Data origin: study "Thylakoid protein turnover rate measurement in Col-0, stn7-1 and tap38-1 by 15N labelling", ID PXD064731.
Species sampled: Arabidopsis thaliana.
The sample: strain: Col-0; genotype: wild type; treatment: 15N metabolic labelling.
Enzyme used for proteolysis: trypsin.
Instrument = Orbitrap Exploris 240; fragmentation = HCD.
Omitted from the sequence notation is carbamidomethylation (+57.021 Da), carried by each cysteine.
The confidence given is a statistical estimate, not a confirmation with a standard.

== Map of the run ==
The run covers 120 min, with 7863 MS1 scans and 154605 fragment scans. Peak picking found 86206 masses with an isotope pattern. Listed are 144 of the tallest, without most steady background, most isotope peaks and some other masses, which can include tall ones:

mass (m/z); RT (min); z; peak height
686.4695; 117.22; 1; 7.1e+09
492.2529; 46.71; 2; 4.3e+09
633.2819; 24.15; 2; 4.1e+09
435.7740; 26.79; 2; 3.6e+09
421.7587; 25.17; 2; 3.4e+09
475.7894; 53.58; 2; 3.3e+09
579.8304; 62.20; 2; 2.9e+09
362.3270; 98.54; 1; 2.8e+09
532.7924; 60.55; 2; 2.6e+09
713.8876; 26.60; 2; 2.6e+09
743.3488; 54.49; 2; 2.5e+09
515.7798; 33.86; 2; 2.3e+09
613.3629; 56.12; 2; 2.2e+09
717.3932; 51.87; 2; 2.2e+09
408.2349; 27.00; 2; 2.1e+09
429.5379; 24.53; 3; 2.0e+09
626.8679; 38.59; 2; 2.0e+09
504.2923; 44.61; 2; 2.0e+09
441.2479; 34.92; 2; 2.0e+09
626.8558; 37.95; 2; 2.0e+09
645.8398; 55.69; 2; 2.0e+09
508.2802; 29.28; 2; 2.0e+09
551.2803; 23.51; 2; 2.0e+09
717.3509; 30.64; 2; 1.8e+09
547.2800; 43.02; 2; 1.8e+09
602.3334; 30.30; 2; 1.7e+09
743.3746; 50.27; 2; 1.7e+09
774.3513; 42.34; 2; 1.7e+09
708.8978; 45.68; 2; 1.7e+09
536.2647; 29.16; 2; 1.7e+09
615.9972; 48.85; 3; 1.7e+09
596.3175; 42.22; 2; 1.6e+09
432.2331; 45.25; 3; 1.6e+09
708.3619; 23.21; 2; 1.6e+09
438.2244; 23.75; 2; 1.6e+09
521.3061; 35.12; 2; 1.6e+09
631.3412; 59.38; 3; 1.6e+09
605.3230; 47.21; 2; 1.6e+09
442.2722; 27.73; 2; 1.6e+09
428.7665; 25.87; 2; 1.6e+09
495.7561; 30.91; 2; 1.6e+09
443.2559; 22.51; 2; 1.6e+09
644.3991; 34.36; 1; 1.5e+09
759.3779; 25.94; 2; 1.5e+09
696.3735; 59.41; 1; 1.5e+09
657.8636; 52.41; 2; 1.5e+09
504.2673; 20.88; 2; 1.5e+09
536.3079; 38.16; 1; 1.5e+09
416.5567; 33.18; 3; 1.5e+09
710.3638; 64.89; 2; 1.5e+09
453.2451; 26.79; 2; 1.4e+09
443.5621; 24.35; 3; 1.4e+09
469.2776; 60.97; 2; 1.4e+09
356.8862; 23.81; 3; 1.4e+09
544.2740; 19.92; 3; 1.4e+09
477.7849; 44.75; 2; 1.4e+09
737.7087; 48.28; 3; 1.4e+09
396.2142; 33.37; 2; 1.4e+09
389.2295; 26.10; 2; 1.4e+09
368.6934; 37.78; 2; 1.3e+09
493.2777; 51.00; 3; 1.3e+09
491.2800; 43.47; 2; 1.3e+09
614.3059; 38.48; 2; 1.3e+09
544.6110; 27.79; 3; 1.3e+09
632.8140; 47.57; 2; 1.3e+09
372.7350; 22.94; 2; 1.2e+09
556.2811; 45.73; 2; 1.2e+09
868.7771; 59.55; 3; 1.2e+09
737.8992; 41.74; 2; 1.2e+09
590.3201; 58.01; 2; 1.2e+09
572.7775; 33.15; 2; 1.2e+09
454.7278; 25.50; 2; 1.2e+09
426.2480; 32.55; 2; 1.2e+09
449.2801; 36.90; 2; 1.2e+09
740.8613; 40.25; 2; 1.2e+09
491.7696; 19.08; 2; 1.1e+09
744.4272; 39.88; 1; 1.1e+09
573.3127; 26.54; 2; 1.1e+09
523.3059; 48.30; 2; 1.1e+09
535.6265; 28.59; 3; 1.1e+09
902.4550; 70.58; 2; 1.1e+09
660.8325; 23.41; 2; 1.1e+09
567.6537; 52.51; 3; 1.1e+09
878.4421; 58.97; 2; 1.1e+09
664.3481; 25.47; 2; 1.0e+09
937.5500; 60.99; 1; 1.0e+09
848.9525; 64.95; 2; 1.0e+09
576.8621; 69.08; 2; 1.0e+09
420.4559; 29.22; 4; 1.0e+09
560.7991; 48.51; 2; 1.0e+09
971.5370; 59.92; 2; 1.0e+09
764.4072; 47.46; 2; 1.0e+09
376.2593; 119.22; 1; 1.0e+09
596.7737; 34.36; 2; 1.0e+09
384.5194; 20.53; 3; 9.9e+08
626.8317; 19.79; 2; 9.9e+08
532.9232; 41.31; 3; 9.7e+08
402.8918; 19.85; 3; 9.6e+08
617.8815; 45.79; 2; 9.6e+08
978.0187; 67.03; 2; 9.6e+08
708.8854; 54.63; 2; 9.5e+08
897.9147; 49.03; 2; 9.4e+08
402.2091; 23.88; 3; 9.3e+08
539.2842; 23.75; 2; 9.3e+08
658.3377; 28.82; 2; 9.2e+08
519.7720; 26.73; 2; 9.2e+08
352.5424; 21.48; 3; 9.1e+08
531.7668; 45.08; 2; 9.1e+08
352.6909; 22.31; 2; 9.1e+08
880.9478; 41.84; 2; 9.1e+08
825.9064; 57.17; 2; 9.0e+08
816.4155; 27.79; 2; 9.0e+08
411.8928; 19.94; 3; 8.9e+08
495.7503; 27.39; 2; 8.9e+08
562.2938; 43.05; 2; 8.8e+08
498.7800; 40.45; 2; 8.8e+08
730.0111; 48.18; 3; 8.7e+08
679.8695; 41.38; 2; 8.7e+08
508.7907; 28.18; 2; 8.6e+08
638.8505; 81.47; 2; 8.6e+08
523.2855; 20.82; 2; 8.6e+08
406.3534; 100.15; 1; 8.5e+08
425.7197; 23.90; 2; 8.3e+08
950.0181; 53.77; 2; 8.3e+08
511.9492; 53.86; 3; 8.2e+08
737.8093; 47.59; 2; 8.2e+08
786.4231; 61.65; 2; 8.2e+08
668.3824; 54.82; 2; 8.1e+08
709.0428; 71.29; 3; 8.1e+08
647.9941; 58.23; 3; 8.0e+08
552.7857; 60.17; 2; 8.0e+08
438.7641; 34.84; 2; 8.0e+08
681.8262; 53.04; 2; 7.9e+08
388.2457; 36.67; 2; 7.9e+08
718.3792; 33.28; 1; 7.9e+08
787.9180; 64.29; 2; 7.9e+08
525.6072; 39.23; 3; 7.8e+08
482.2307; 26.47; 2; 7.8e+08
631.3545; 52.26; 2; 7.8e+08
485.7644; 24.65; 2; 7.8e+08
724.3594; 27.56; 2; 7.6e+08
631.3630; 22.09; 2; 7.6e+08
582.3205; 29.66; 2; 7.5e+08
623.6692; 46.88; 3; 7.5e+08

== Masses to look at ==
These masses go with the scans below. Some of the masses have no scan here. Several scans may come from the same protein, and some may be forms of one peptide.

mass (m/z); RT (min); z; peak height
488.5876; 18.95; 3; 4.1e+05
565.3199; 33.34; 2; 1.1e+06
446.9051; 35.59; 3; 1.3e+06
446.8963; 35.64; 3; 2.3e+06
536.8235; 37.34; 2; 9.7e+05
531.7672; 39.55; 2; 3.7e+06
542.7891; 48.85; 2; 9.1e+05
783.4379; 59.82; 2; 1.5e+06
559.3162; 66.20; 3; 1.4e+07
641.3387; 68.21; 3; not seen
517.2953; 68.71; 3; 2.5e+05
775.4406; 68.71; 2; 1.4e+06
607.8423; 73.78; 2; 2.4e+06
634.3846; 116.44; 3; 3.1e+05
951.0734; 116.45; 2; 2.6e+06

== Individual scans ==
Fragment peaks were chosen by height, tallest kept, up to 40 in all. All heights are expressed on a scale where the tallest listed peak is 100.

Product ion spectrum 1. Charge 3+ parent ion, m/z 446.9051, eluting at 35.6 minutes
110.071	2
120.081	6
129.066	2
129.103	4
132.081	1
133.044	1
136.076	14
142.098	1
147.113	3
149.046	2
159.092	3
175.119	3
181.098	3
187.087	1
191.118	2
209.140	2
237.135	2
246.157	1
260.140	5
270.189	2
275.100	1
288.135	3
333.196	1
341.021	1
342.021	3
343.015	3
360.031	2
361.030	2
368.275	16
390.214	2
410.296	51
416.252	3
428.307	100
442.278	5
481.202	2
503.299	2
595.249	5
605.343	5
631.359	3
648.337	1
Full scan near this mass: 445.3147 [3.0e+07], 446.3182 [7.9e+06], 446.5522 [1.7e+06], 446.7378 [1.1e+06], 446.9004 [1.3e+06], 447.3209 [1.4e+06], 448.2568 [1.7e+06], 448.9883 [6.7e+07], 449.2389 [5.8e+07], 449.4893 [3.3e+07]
Best hit: HVEDNLGALGWK
How sure: 90%
Alternative assignments: none
Peaks accounted for:
110.071	2	imm(H)
120.081	6	?
129.066	2	?
129.103	4	y1-H2O
132.081	1	?
133.044	1	?
136.076	14	?
142.098	1	?
147.113	3	y1
149.046	2	?
159.092	3	imm(W)
175.119	3	?
181.098	3	?
187.087	1	?
191.118	2	?
209.140	2	a2
237.135	2	b2
246.157	1	?
260.140	5	?
270.189	2	?
275.100	1	?
288.135	3	?
333.196	1	y2
341.021	1	?
342.021	3	?
343.015	3	?
360.031	2	?
361.030	2	?
368.275	16	?
390.214	2	y3
410.296	51	?
416.252	3	?
428.307	100	?
442.278	5	?
481.202	2	b4
503.299	2	y4
595.249	5	b5
605.343	5	?
631.359	3	y6
648.337	1	?

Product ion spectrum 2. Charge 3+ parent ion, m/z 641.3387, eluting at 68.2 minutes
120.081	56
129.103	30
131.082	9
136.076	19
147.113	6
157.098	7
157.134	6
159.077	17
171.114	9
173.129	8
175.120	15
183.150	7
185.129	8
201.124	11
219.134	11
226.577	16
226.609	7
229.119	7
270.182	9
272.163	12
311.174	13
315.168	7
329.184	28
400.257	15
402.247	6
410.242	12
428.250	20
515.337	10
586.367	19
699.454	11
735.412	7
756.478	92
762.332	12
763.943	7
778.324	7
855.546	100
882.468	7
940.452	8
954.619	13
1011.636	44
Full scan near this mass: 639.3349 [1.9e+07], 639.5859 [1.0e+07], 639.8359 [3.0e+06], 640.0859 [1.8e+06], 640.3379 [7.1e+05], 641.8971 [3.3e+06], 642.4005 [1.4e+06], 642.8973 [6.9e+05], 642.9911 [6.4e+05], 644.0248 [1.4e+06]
Best hit: GVPLCSAQVQFSLLSMGK
How sure: 60%
Alternative assignments: none
Peaks accounted for:
120.081	56	imm(F)
129.103	30	a2
131.082	9	?
136.076	19	?
147.113	6	y1
157.098	7	b2
157.134	6	?
159.077	17	?
171.114	9	?
173.129	8	?
175.120	15	?
183.150	7	?
185.129	8	?
201.124	11	?
219.134	11	?
226.577	16	?
226.609	7	?
229.119	7	?
270.182	9	?
272.163	12	?
311.174	13	?
315.168	7	?
329.184	28	?
400.257	15	?
402.247	6	?
410.242	12	?
428.250	20	?
515.337	10	?
586.367	19	?
699.454	11	?
735.412	7	y7
756.478	92	?
762.332	12	?
763.943	7	?
778.324	7	?
855.546	100	?
882.468	7	y8
940.452	8	?
954.619	13	?
1011.636	44	?

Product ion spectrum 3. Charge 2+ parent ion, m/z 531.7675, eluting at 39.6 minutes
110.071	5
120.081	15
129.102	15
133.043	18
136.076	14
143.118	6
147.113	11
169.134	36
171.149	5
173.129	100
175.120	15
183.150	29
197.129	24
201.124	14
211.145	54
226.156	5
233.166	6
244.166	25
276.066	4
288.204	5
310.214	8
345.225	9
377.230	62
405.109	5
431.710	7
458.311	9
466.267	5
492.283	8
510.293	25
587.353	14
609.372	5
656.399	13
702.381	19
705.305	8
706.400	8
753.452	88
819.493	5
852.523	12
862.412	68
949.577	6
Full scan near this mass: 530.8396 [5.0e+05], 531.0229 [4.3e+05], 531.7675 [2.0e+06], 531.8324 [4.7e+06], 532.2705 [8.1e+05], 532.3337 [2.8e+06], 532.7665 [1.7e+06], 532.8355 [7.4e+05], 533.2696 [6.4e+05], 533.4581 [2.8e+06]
Best hit: SICDELGIR
How sure: 99%
Alternative assignments: none
Peaks accounted for:
110.071	5	?
120.081	15	?
129.102	15	?
133.043	18	imm(C(cam))
136.076	14	?
143.118	6	?
147.113	11	?
169.134	36	?
171.149	5	?
173.129	100	a2
175.120	15	y1
183.150	29	?
197.129	24	?
201.124	14	b2
211.145	54	?
226.156	5	?
233.166	6	?
244.166	25	?
276.066	4	?
288.204	5	y2
310.214	8	?
345.225	9	y3
377.230	62	?
405.109	5	int(CDE)
431.710	7	y7 2+
458.311	9	y4
466.267	5	?
492.283	8	?
510.293	25	?
587.353	14	y5
609.372	5	?
656.399	13	?
702.381	19	y6
705.305	8	?
706.400	8	?
753.452	88	?
819.493	5	?
852.523	12	?
862.412	68	y7
949.577	6	?

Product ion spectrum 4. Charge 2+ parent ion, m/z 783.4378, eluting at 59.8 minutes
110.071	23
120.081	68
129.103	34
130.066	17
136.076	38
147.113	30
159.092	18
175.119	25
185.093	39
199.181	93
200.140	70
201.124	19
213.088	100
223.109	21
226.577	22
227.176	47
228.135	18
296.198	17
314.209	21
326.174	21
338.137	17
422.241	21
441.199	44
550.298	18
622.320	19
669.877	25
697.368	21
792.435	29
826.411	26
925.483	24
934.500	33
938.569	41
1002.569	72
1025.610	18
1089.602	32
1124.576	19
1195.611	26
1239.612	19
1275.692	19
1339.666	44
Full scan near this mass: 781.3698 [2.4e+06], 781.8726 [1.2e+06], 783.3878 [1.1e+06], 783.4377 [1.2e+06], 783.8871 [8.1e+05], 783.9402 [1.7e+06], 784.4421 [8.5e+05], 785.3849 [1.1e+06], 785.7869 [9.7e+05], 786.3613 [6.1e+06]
Best hit: LISYSPLGLGM[Oxidation]LTGK
How sure: 99%
Alternative assignments: none
Peaks accounted for:
110.071	23	?
120.081	68	?
129.103	34	y1-H2O
130.066	17	?
136.076	38	imm(Y)
147.113	30	y1
159.092	18	?
175.119	25	?
185.093	39	?
199.181	93	a2
200.140	70	?
201.124	19	?
213.088	100	?
223.109	21	?
226.577	22	?
227.176	47	b2
228.135	18	int(GLG)
296.198	17	b3-H2O
314.209	21	b3
326.174	21	?
338.137	17	int(SYS)
422.241	21	?
441.199	44	?
550.298	18	?
622.320	19	y6
669.877	25	?
697.368	21	?
792.435	29	y8
826.411	26	?
925.483	24	?
934.500	33	?
938.569	41	y10-CH4SO
1002.569	72	y10
1025.610	18	y11-CH4SO
1089.602	32	y11
1124.576	19	?
1195.611	26	?
1239.612	19	?
1275.692	19	y13-CH4SO
1339.666	44	?

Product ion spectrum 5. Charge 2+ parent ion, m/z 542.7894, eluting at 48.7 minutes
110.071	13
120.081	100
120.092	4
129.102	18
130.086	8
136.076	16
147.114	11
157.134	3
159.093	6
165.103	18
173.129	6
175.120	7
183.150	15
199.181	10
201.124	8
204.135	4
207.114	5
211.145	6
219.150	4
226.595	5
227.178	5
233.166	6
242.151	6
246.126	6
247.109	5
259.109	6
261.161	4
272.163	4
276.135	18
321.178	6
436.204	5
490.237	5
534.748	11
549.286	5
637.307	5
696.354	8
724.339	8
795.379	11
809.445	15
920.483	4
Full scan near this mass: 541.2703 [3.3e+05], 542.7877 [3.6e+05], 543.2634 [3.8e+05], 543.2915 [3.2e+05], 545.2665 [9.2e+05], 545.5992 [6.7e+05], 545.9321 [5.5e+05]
Best hit: FQLFLDSSK
How sure: 99%
Alternative assignments: none
Peaks accounted for:
110.071	13	?
120.081	100	imm(F)
120.092	4	?
129.102	18	y1-H2O
130.086	8	y1-NH3
136.076	16	?
147.114	11	y1
157.134	3	?
159.093	6	?
165.103	18	?
173.129	6	?
175.120	7	?
183.150	15	?
199.181	10	?
201.124	8	?
204.135	4	?
207.114	5	?
211.145	6	?
219.150	4	?
226.595	5	?
227.178	5	?
233.166	6	int(LF-CO)
242.151	6	int(QL)
246.126	6	?
247.109	5	?
259.109	6	b2-NH3
261.161	4	int(LF)
272.163	4	?
276.135	18	b2
321.178	6	y3
436.204	5	y4
490.237	5	?
534.748	11	?
549.286	5	y5
637.307	5	?
696.354	8	y6
724.339	8	?
795.379	11	?
809.445	15	y7
920.483	4	y8-NH3

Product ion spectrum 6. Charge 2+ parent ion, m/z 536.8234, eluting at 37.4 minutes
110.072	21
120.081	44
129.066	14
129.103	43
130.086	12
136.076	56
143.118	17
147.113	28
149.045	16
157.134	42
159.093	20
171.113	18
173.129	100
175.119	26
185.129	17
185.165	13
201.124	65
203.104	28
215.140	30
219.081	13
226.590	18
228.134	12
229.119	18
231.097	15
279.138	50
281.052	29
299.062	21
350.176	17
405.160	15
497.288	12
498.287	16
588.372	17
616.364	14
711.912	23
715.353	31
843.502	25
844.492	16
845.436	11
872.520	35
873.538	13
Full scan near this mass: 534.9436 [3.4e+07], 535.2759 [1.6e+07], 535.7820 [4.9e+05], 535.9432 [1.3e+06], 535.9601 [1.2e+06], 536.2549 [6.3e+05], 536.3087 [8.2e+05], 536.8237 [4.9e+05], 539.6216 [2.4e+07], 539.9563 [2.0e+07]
Best hit: SLGGAVGAVLTK
How sure: 90%
Alternative assignments: none
Peaks accounted for:
110.072	21	?
120.081	44	?
129.066	14	?
129.103	43	y1-H2O
130.086	12	y1-NH3
136.076	56	?
143.118	17	?
147.113	28	y1
149.045	16	?
157.134	42	?
159.093	20	?
171.113	18	?
173.129	100	a2
175.119	26	?
185.129	17	?
185.165	13	?
201.124	65	b2
203.104	28	?
215.140	30	?
219.081	13	?
226.590	18	?
228.134	12	int(LGG)
229.119	18	?
231.097	15	?
279.138	50	?
281.052	29	?
299.062	21	?
350.176	17	?
405.160	15	?
497.288	12	?
498.287	16	?
588.372	17	y6
616.364	14	?
711.912	23	?
715.353	31	?
843.502	25	?
844.492	16	?
845.436	11	?
872.520	35	y10
873.538	13	?

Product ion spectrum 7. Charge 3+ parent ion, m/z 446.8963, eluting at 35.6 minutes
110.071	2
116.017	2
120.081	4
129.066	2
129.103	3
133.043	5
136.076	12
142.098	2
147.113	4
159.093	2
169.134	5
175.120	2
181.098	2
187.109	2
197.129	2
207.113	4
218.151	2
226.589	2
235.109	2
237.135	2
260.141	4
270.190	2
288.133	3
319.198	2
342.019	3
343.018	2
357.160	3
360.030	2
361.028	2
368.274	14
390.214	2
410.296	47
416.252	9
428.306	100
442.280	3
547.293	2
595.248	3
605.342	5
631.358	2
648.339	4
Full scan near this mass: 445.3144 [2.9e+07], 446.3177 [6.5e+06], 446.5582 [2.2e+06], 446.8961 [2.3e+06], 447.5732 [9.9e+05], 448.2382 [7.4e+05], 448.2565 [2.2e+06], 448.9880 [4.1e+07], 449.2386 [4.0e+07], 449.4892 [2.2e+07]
Best hit: YAPVCVTMPTAK as its M+1 isotope
How sure: 85%
Alternative assignments: none
Peaks accounted for:
110.071	2	?
116.017	2	?
120.081	4	?
129.066	2	?
129.103	3	y1-H2O
133.043	5	imm(C(cam))
136.076	12	imm(Y)
142.098	2	?
147.113	4	y1
159.093	2	?
169.134	5	?
175.120	2	?
181.098	2	?
187.109	2	?
197.129	2	?
207.113	4	a2
218.151	2	y2
226.589	2	?
235.109	2	b2
237.135	2	?
260.141	4	?
270.190	2	?
288.133	3	?
319.198	2	y3
342.019	3	?
343.018	2	?
357.160	3	?
360.030	2	?
361.028	2	?
368.274	14	?
390.214	2	?
410.296	47	?
416.252	9	y4
428.306	100	?
442.280	3	?
547.293	2	y5
595.248	3	?
605.342	5	?
631.358	2	?
648.339	4	y6

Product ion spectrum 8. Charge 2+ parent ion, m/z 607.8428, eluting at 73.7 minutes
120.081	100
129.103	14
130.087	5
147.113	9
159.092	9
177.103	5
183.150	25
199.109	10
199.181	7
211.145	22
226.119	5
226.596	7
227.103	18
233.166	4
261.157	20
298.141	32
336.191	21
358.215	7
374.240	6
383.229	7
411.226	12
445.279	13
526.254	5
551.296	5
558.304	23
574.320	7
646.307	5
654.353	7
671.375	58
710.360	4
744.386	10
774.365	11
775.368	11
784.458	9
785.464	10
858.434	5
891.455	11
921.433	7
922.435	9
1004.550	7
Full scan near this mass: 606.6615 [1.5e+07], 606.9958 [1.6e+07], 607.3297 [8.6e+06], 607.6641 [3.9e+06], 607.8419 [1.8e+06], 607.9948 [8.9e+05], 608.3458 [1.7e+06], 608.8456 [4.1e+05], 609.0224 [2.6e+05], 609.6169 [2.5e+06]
Best hit: LPLFWPWQK
How sure: 99%
Alternative assignments: none
Peaks accounted for:
120.081	100	imm(F)
129.103	14	y1-H2O
130.087	5	y1-NH3
147.113	9	y1
159.092	9	imm(W)
177.103	5	?
183.150	25	a2
199.109	10	?
199.181	7	?
211.145	22	b2
226.119	5	?
226.596	7	?
227.103	18	?
233.166	4	?
261.157	20	?
298.141	32	?
336.191	21	?
358.215	7	int(PLF)
374.240	6	?
383.229	7	?
411.226	12	?
445.279	13	?
526.254	5	?
551.296	5	y8 2+
558.304	23	y4
574.320	7	?
646.307	5	?
654.353	7	?
671.375	58	?
710.360	4	?
744.386	10	y5
774.365	11	?
775.368	11	?
784.458	9	?
785.464	10	?
858.434	5	?
891.455	11	y6
921.433	7	?
922.435	9	?
1004.550	7	?
Probably co-isolated: WAM[Oxidation]LGAAGFIIPEALNK, charge 3, m/z 606.66; its peaks: 261.157: y2, 374.240: y3, 445.279: y4, 574.320: y5, 646.307: b6, 671.375: y6, 774.365: b8, 784.458: y7, 921.433: b9

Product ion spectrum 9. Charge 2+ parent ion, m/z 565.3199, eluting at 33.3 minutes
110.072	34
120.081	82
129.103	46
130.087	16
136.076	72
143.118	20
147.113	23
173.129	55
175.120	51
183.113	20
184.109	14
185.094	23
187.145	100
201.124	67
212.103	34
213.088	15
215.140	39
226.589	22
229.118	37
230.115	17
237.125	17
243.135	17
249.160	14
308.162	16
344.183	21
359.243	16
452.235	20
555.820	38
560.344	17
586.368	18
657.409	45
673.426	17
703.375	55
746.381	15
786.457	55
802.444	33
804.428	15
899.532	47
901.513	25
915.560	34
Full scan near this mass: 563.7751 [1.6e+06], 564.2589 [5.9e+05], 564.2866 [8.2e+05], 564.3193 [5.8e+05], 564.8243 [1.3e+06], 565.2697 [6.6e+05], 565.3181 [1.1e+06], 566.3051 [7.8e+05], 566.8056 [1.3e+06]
Best hit: EVVVSVDNIR
How sure: 90%
Alternative assignments: none
Peaks accounted for:
110.072	34	?
120.081	82	?
129.103	46	?
130.087	16	?
136.076	72	?
143.118	20	?
147.113	23	?
173.129	55	?
175.120	51	y1
183.113	20	?
184.109	14	?
185.094	23	?
187.145	100	?
201.124	67	a2
212.103	34	?
213.088	15	?
215.140	39	?
226.589	22	?
229.118	37	b2
230.115	17	?
237.125	17	?
243.135	17	?
249.160	14	?
308.162	16	?
344.183	21	?
359.243	16	?
452.235	20	?
555.820	38	?
560.344	17	?
586.368	18	?
657.409	45	?
673.426	17	?
703.375	55	y6
746.381	15	?
786.457	55	?
802.444	33	y7
804.428	15	?
899.532	47	?
901.513	25	y8
915.560	34	?
Probably co-isolated: QTIEANLALR, charge 2, m/z 564.82; its peaks: 230.115: b2, 359.243: y3, 586.368: y5, 657.409: y6, 899.532: y8

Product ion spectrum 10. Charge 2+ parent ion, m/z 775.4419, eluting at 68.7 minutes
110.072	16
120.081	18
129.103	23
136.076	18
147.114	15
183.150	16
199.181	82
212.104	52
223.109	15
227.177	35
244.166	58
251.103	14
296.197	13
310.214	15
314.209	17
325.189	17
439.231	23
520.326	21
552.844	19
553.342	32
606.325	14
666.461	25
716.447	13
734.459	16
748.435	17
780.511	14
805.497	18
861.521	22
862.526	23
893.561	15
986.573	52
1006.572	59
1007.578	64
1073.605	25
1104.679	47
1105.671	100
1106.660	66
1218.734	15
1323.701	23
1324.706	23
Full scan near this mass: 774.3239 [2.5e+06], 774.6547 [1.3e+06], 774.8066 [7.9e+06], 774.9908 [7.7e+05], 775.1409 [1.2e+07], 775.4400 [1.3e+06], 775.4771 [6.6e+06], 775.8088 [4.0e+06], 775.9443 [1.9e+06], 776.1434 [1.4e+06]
Compared with scan 4, this peptide measures about 15.99 Da lighter. Recurring here: scan 4's b2, b3 and y1. Shifted by that mass: scan 4's y6 to 606.325, y10 to 986.573, y11 to 1073.605.
Best hit: LISYSPLGLGMLTGK
How sure: 90%
Alternative assignments: none
Peaks accounted for:
110.072	16	?
120.081	18	?
129.103	23	y1-H2O
136.076	18	imm(Y)
147.114	15	y1
183.150	16	?
199.181	82	a2
212.104	52	?
223.109	15	?
227.177	35	b2
244.166	58	?
251.103	14	?
296.197	13	b3-H2O
310.214	15	?
314.209	17	b3
325.189	17	?
439.231	23	?
520.326	21	?
552.844	19	?
553.342	32	?
606.325	14	y6
666.461	25	?
716.447	13	?
734.459	16	?
748.435	17	?
780.511	14	?
805.497	18	?
861.521	22	?
862.526	23	?
893.561	15	?
986.573	52	y10
1006.572	59	?
1007.578	64	?
1073.605	25	y11
1104.679	47	?
1105.671	100	?
1106.660	66	?
1218.734	15	?
1323.701	23	y13
1324.706	23	y13 isotope
Probably co-isolated: LLHGVTIASGGVLPNINPVLLPK, charge 3, m/z 774.81; its peaks: 244.166: y2, 520.326: b5, 666.461: y6, 734.459: b7, 805.497: b8, 1006.572: b11, 1104.679: y10

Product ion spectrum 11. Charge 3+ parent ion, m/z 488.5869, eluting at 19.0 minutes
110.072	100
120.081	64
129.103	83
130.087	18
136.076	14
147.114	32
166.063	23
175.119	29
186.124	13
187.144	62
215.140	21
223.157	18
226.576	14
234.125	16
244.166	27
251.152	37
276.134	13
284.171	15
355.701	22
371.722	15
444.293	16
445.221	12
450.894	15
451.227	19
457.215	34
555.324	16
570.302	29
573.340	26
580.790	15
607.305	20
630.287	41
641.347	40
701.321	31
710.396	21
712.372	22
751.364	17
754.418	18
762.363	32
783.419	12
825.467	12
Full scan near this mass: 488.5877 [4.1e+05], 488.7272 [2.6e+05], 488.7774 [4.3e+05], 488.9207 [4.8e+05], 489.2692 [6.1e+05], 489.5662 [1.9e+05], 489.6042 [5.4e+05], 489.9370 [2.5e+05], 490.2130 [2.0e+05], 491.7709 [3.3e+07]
Best hit: LHSGEMVHEAVVR
How sure: 90%
Alternative assignments: none
Peaks accounted for:
110.072	100	imm(H)
120.081	64	?
129.103	83	?
130.087	18	?
136.076	14	?
147.114	32	?
166.063	23	?
175.119	29	y1
186.124	13	?
187.144	62	?
215.140	21	?
223.157	18	a2
226.576	14	?
234.125	16	?
244.166	27	?
251.152	37	b2
276.134	13	?
284.171	15	?
355.701	22	y6 2+
371.722	15	?
444.293	16	y4
445.221	12	?
450.894	15	y12 3+
451.227	19	y12 3+ isotope
457.215	34	?
555.324	16	y5-H2O
570.302	29	?
573.340	26	y5
580.790	15	?
607.305	20	y11 2+
630.287	41	?
641.347	40	?
701.321	31	?
710.396	21	y6
712.372	22	?
751.364	17	?
754.418	18	?
762.363	32	?
783.419	12	?
825.467	12	?

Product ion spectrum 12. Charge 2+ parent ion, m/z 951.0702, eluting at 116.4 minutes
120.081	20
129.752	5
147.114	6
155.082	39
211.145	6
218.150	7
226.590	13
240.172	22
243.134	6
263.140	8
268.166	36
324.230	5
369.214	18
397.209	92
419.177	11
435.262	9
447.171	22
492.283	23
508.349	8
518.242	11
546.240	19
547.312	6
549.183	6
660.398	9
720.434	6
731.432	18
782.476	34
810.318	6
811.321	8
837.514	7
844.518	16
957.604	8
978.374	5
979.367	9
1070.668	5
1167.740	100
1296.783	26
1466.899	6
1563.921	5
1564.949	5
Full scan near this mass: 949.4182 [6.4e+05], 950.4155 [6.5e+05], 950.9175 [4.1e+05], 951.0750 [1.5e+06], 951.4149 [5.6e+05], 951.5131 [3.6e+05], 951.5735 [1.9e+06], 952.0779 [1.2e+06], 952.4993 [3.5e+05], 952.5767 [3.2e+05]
Best hit: [Gln->pyro-Glu]-QILPGLEPLLLALSEIAK
How sure: 99%
Alternative assignments: none
Peaks accounted for:
120.081	20	?
129.752	5	?
147.114	6	y1
155.082	39	int(PG)
211.145	6	int(LP)
218.150	7	y2
226.590	13	?
240.172	22	?
243.134	6	int(LE)
263.140	8	?
268.166	36	int(LPG)
324.230	5	int(ILP)
369.214	18	?
397.209	92	int(PGLE)
419.177	11	?
435.262	9	b4
447.171	22	?
492.283	23	b5
508.349	8	int(PLLLA)
518.242	11	?
546.240	19	?
547.312	6	y5
549.183	6	?
660.398	9	y6
720.434	6	?
731.432	18	y7
782.476	34	y15 2+
810.318	6	?
811.321	8	?
837.514	7	?
844.518	16	y8
957.604	8	y9
978.374	5	?
979.367	9	?
1070.668	5	?
1167.740	100	y11
1296.783	26	y12
1466.899	6	y14
1563.921	5	?
1564.949	5	?

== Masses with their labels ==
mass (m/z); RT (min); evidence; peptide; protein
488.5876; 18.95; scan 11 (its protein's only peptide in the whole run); LHSGEMVHEAVVR; NUP107 (rests on one peptide)
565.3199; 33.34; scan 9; EVVVSVDNIR; Uncharacterized protein (A0A5S9X6U9)
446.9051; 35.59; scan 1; HVEDNLGALGWK; PLR1
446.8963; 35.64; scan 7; YAPVCVTMPTAK as its M+1 isotope; Photosystem II 5 kDa protein, chloroplastic (A0A178WMH6)
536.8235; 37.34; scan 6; SLGGAVGAVLTK; WAV2
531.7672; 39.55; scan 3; SICDELGIR; PLR1
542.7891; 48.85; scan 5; FQLFLDSSK; Uncharacterized protein (A0A5S9X6U9)
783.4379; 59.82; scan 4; LISYSPLGLGM[Oxidation]LTGK; PLR1
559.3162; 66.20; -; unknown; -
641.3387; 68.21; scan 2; GVPLCSAQVQFSLLSMGK (uncertain); PLR1, if the peptide is right
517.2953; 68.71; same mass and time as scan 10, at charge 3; LISYSPLGLGMLTGK; PLR1
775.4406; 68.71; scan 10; LISYSPLGLGMLTGK; PLR1
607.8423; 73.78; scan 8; LPLFWPWQK; PLR1
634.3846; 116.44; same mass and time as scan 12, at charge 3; [Gln->pyro-Glu]-QILPGLEPLLLALSEIAK; PLR1
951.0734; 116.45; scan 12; [Gln->pyro-Glu]-QILPGLEPLLLALSEIAK; PLR1

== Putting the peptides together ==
- Scans 1, 3, 4, 8, 10 and 12: 5 peptides of Pyridoxal reductase, chloroplastic (PLR1, Q56Y42). These scans cover residues 31-39, 239-262, 279-296 and 326-337 of its 365 residues. Scan 2 may belong here too.
- Scans 5 and 9: 2 peptides of Uncharacterized protein (C24_LOCUS10670, A0A5S9X6U9). These scans cover residues 93-101 and 177-186 of its 437 residues.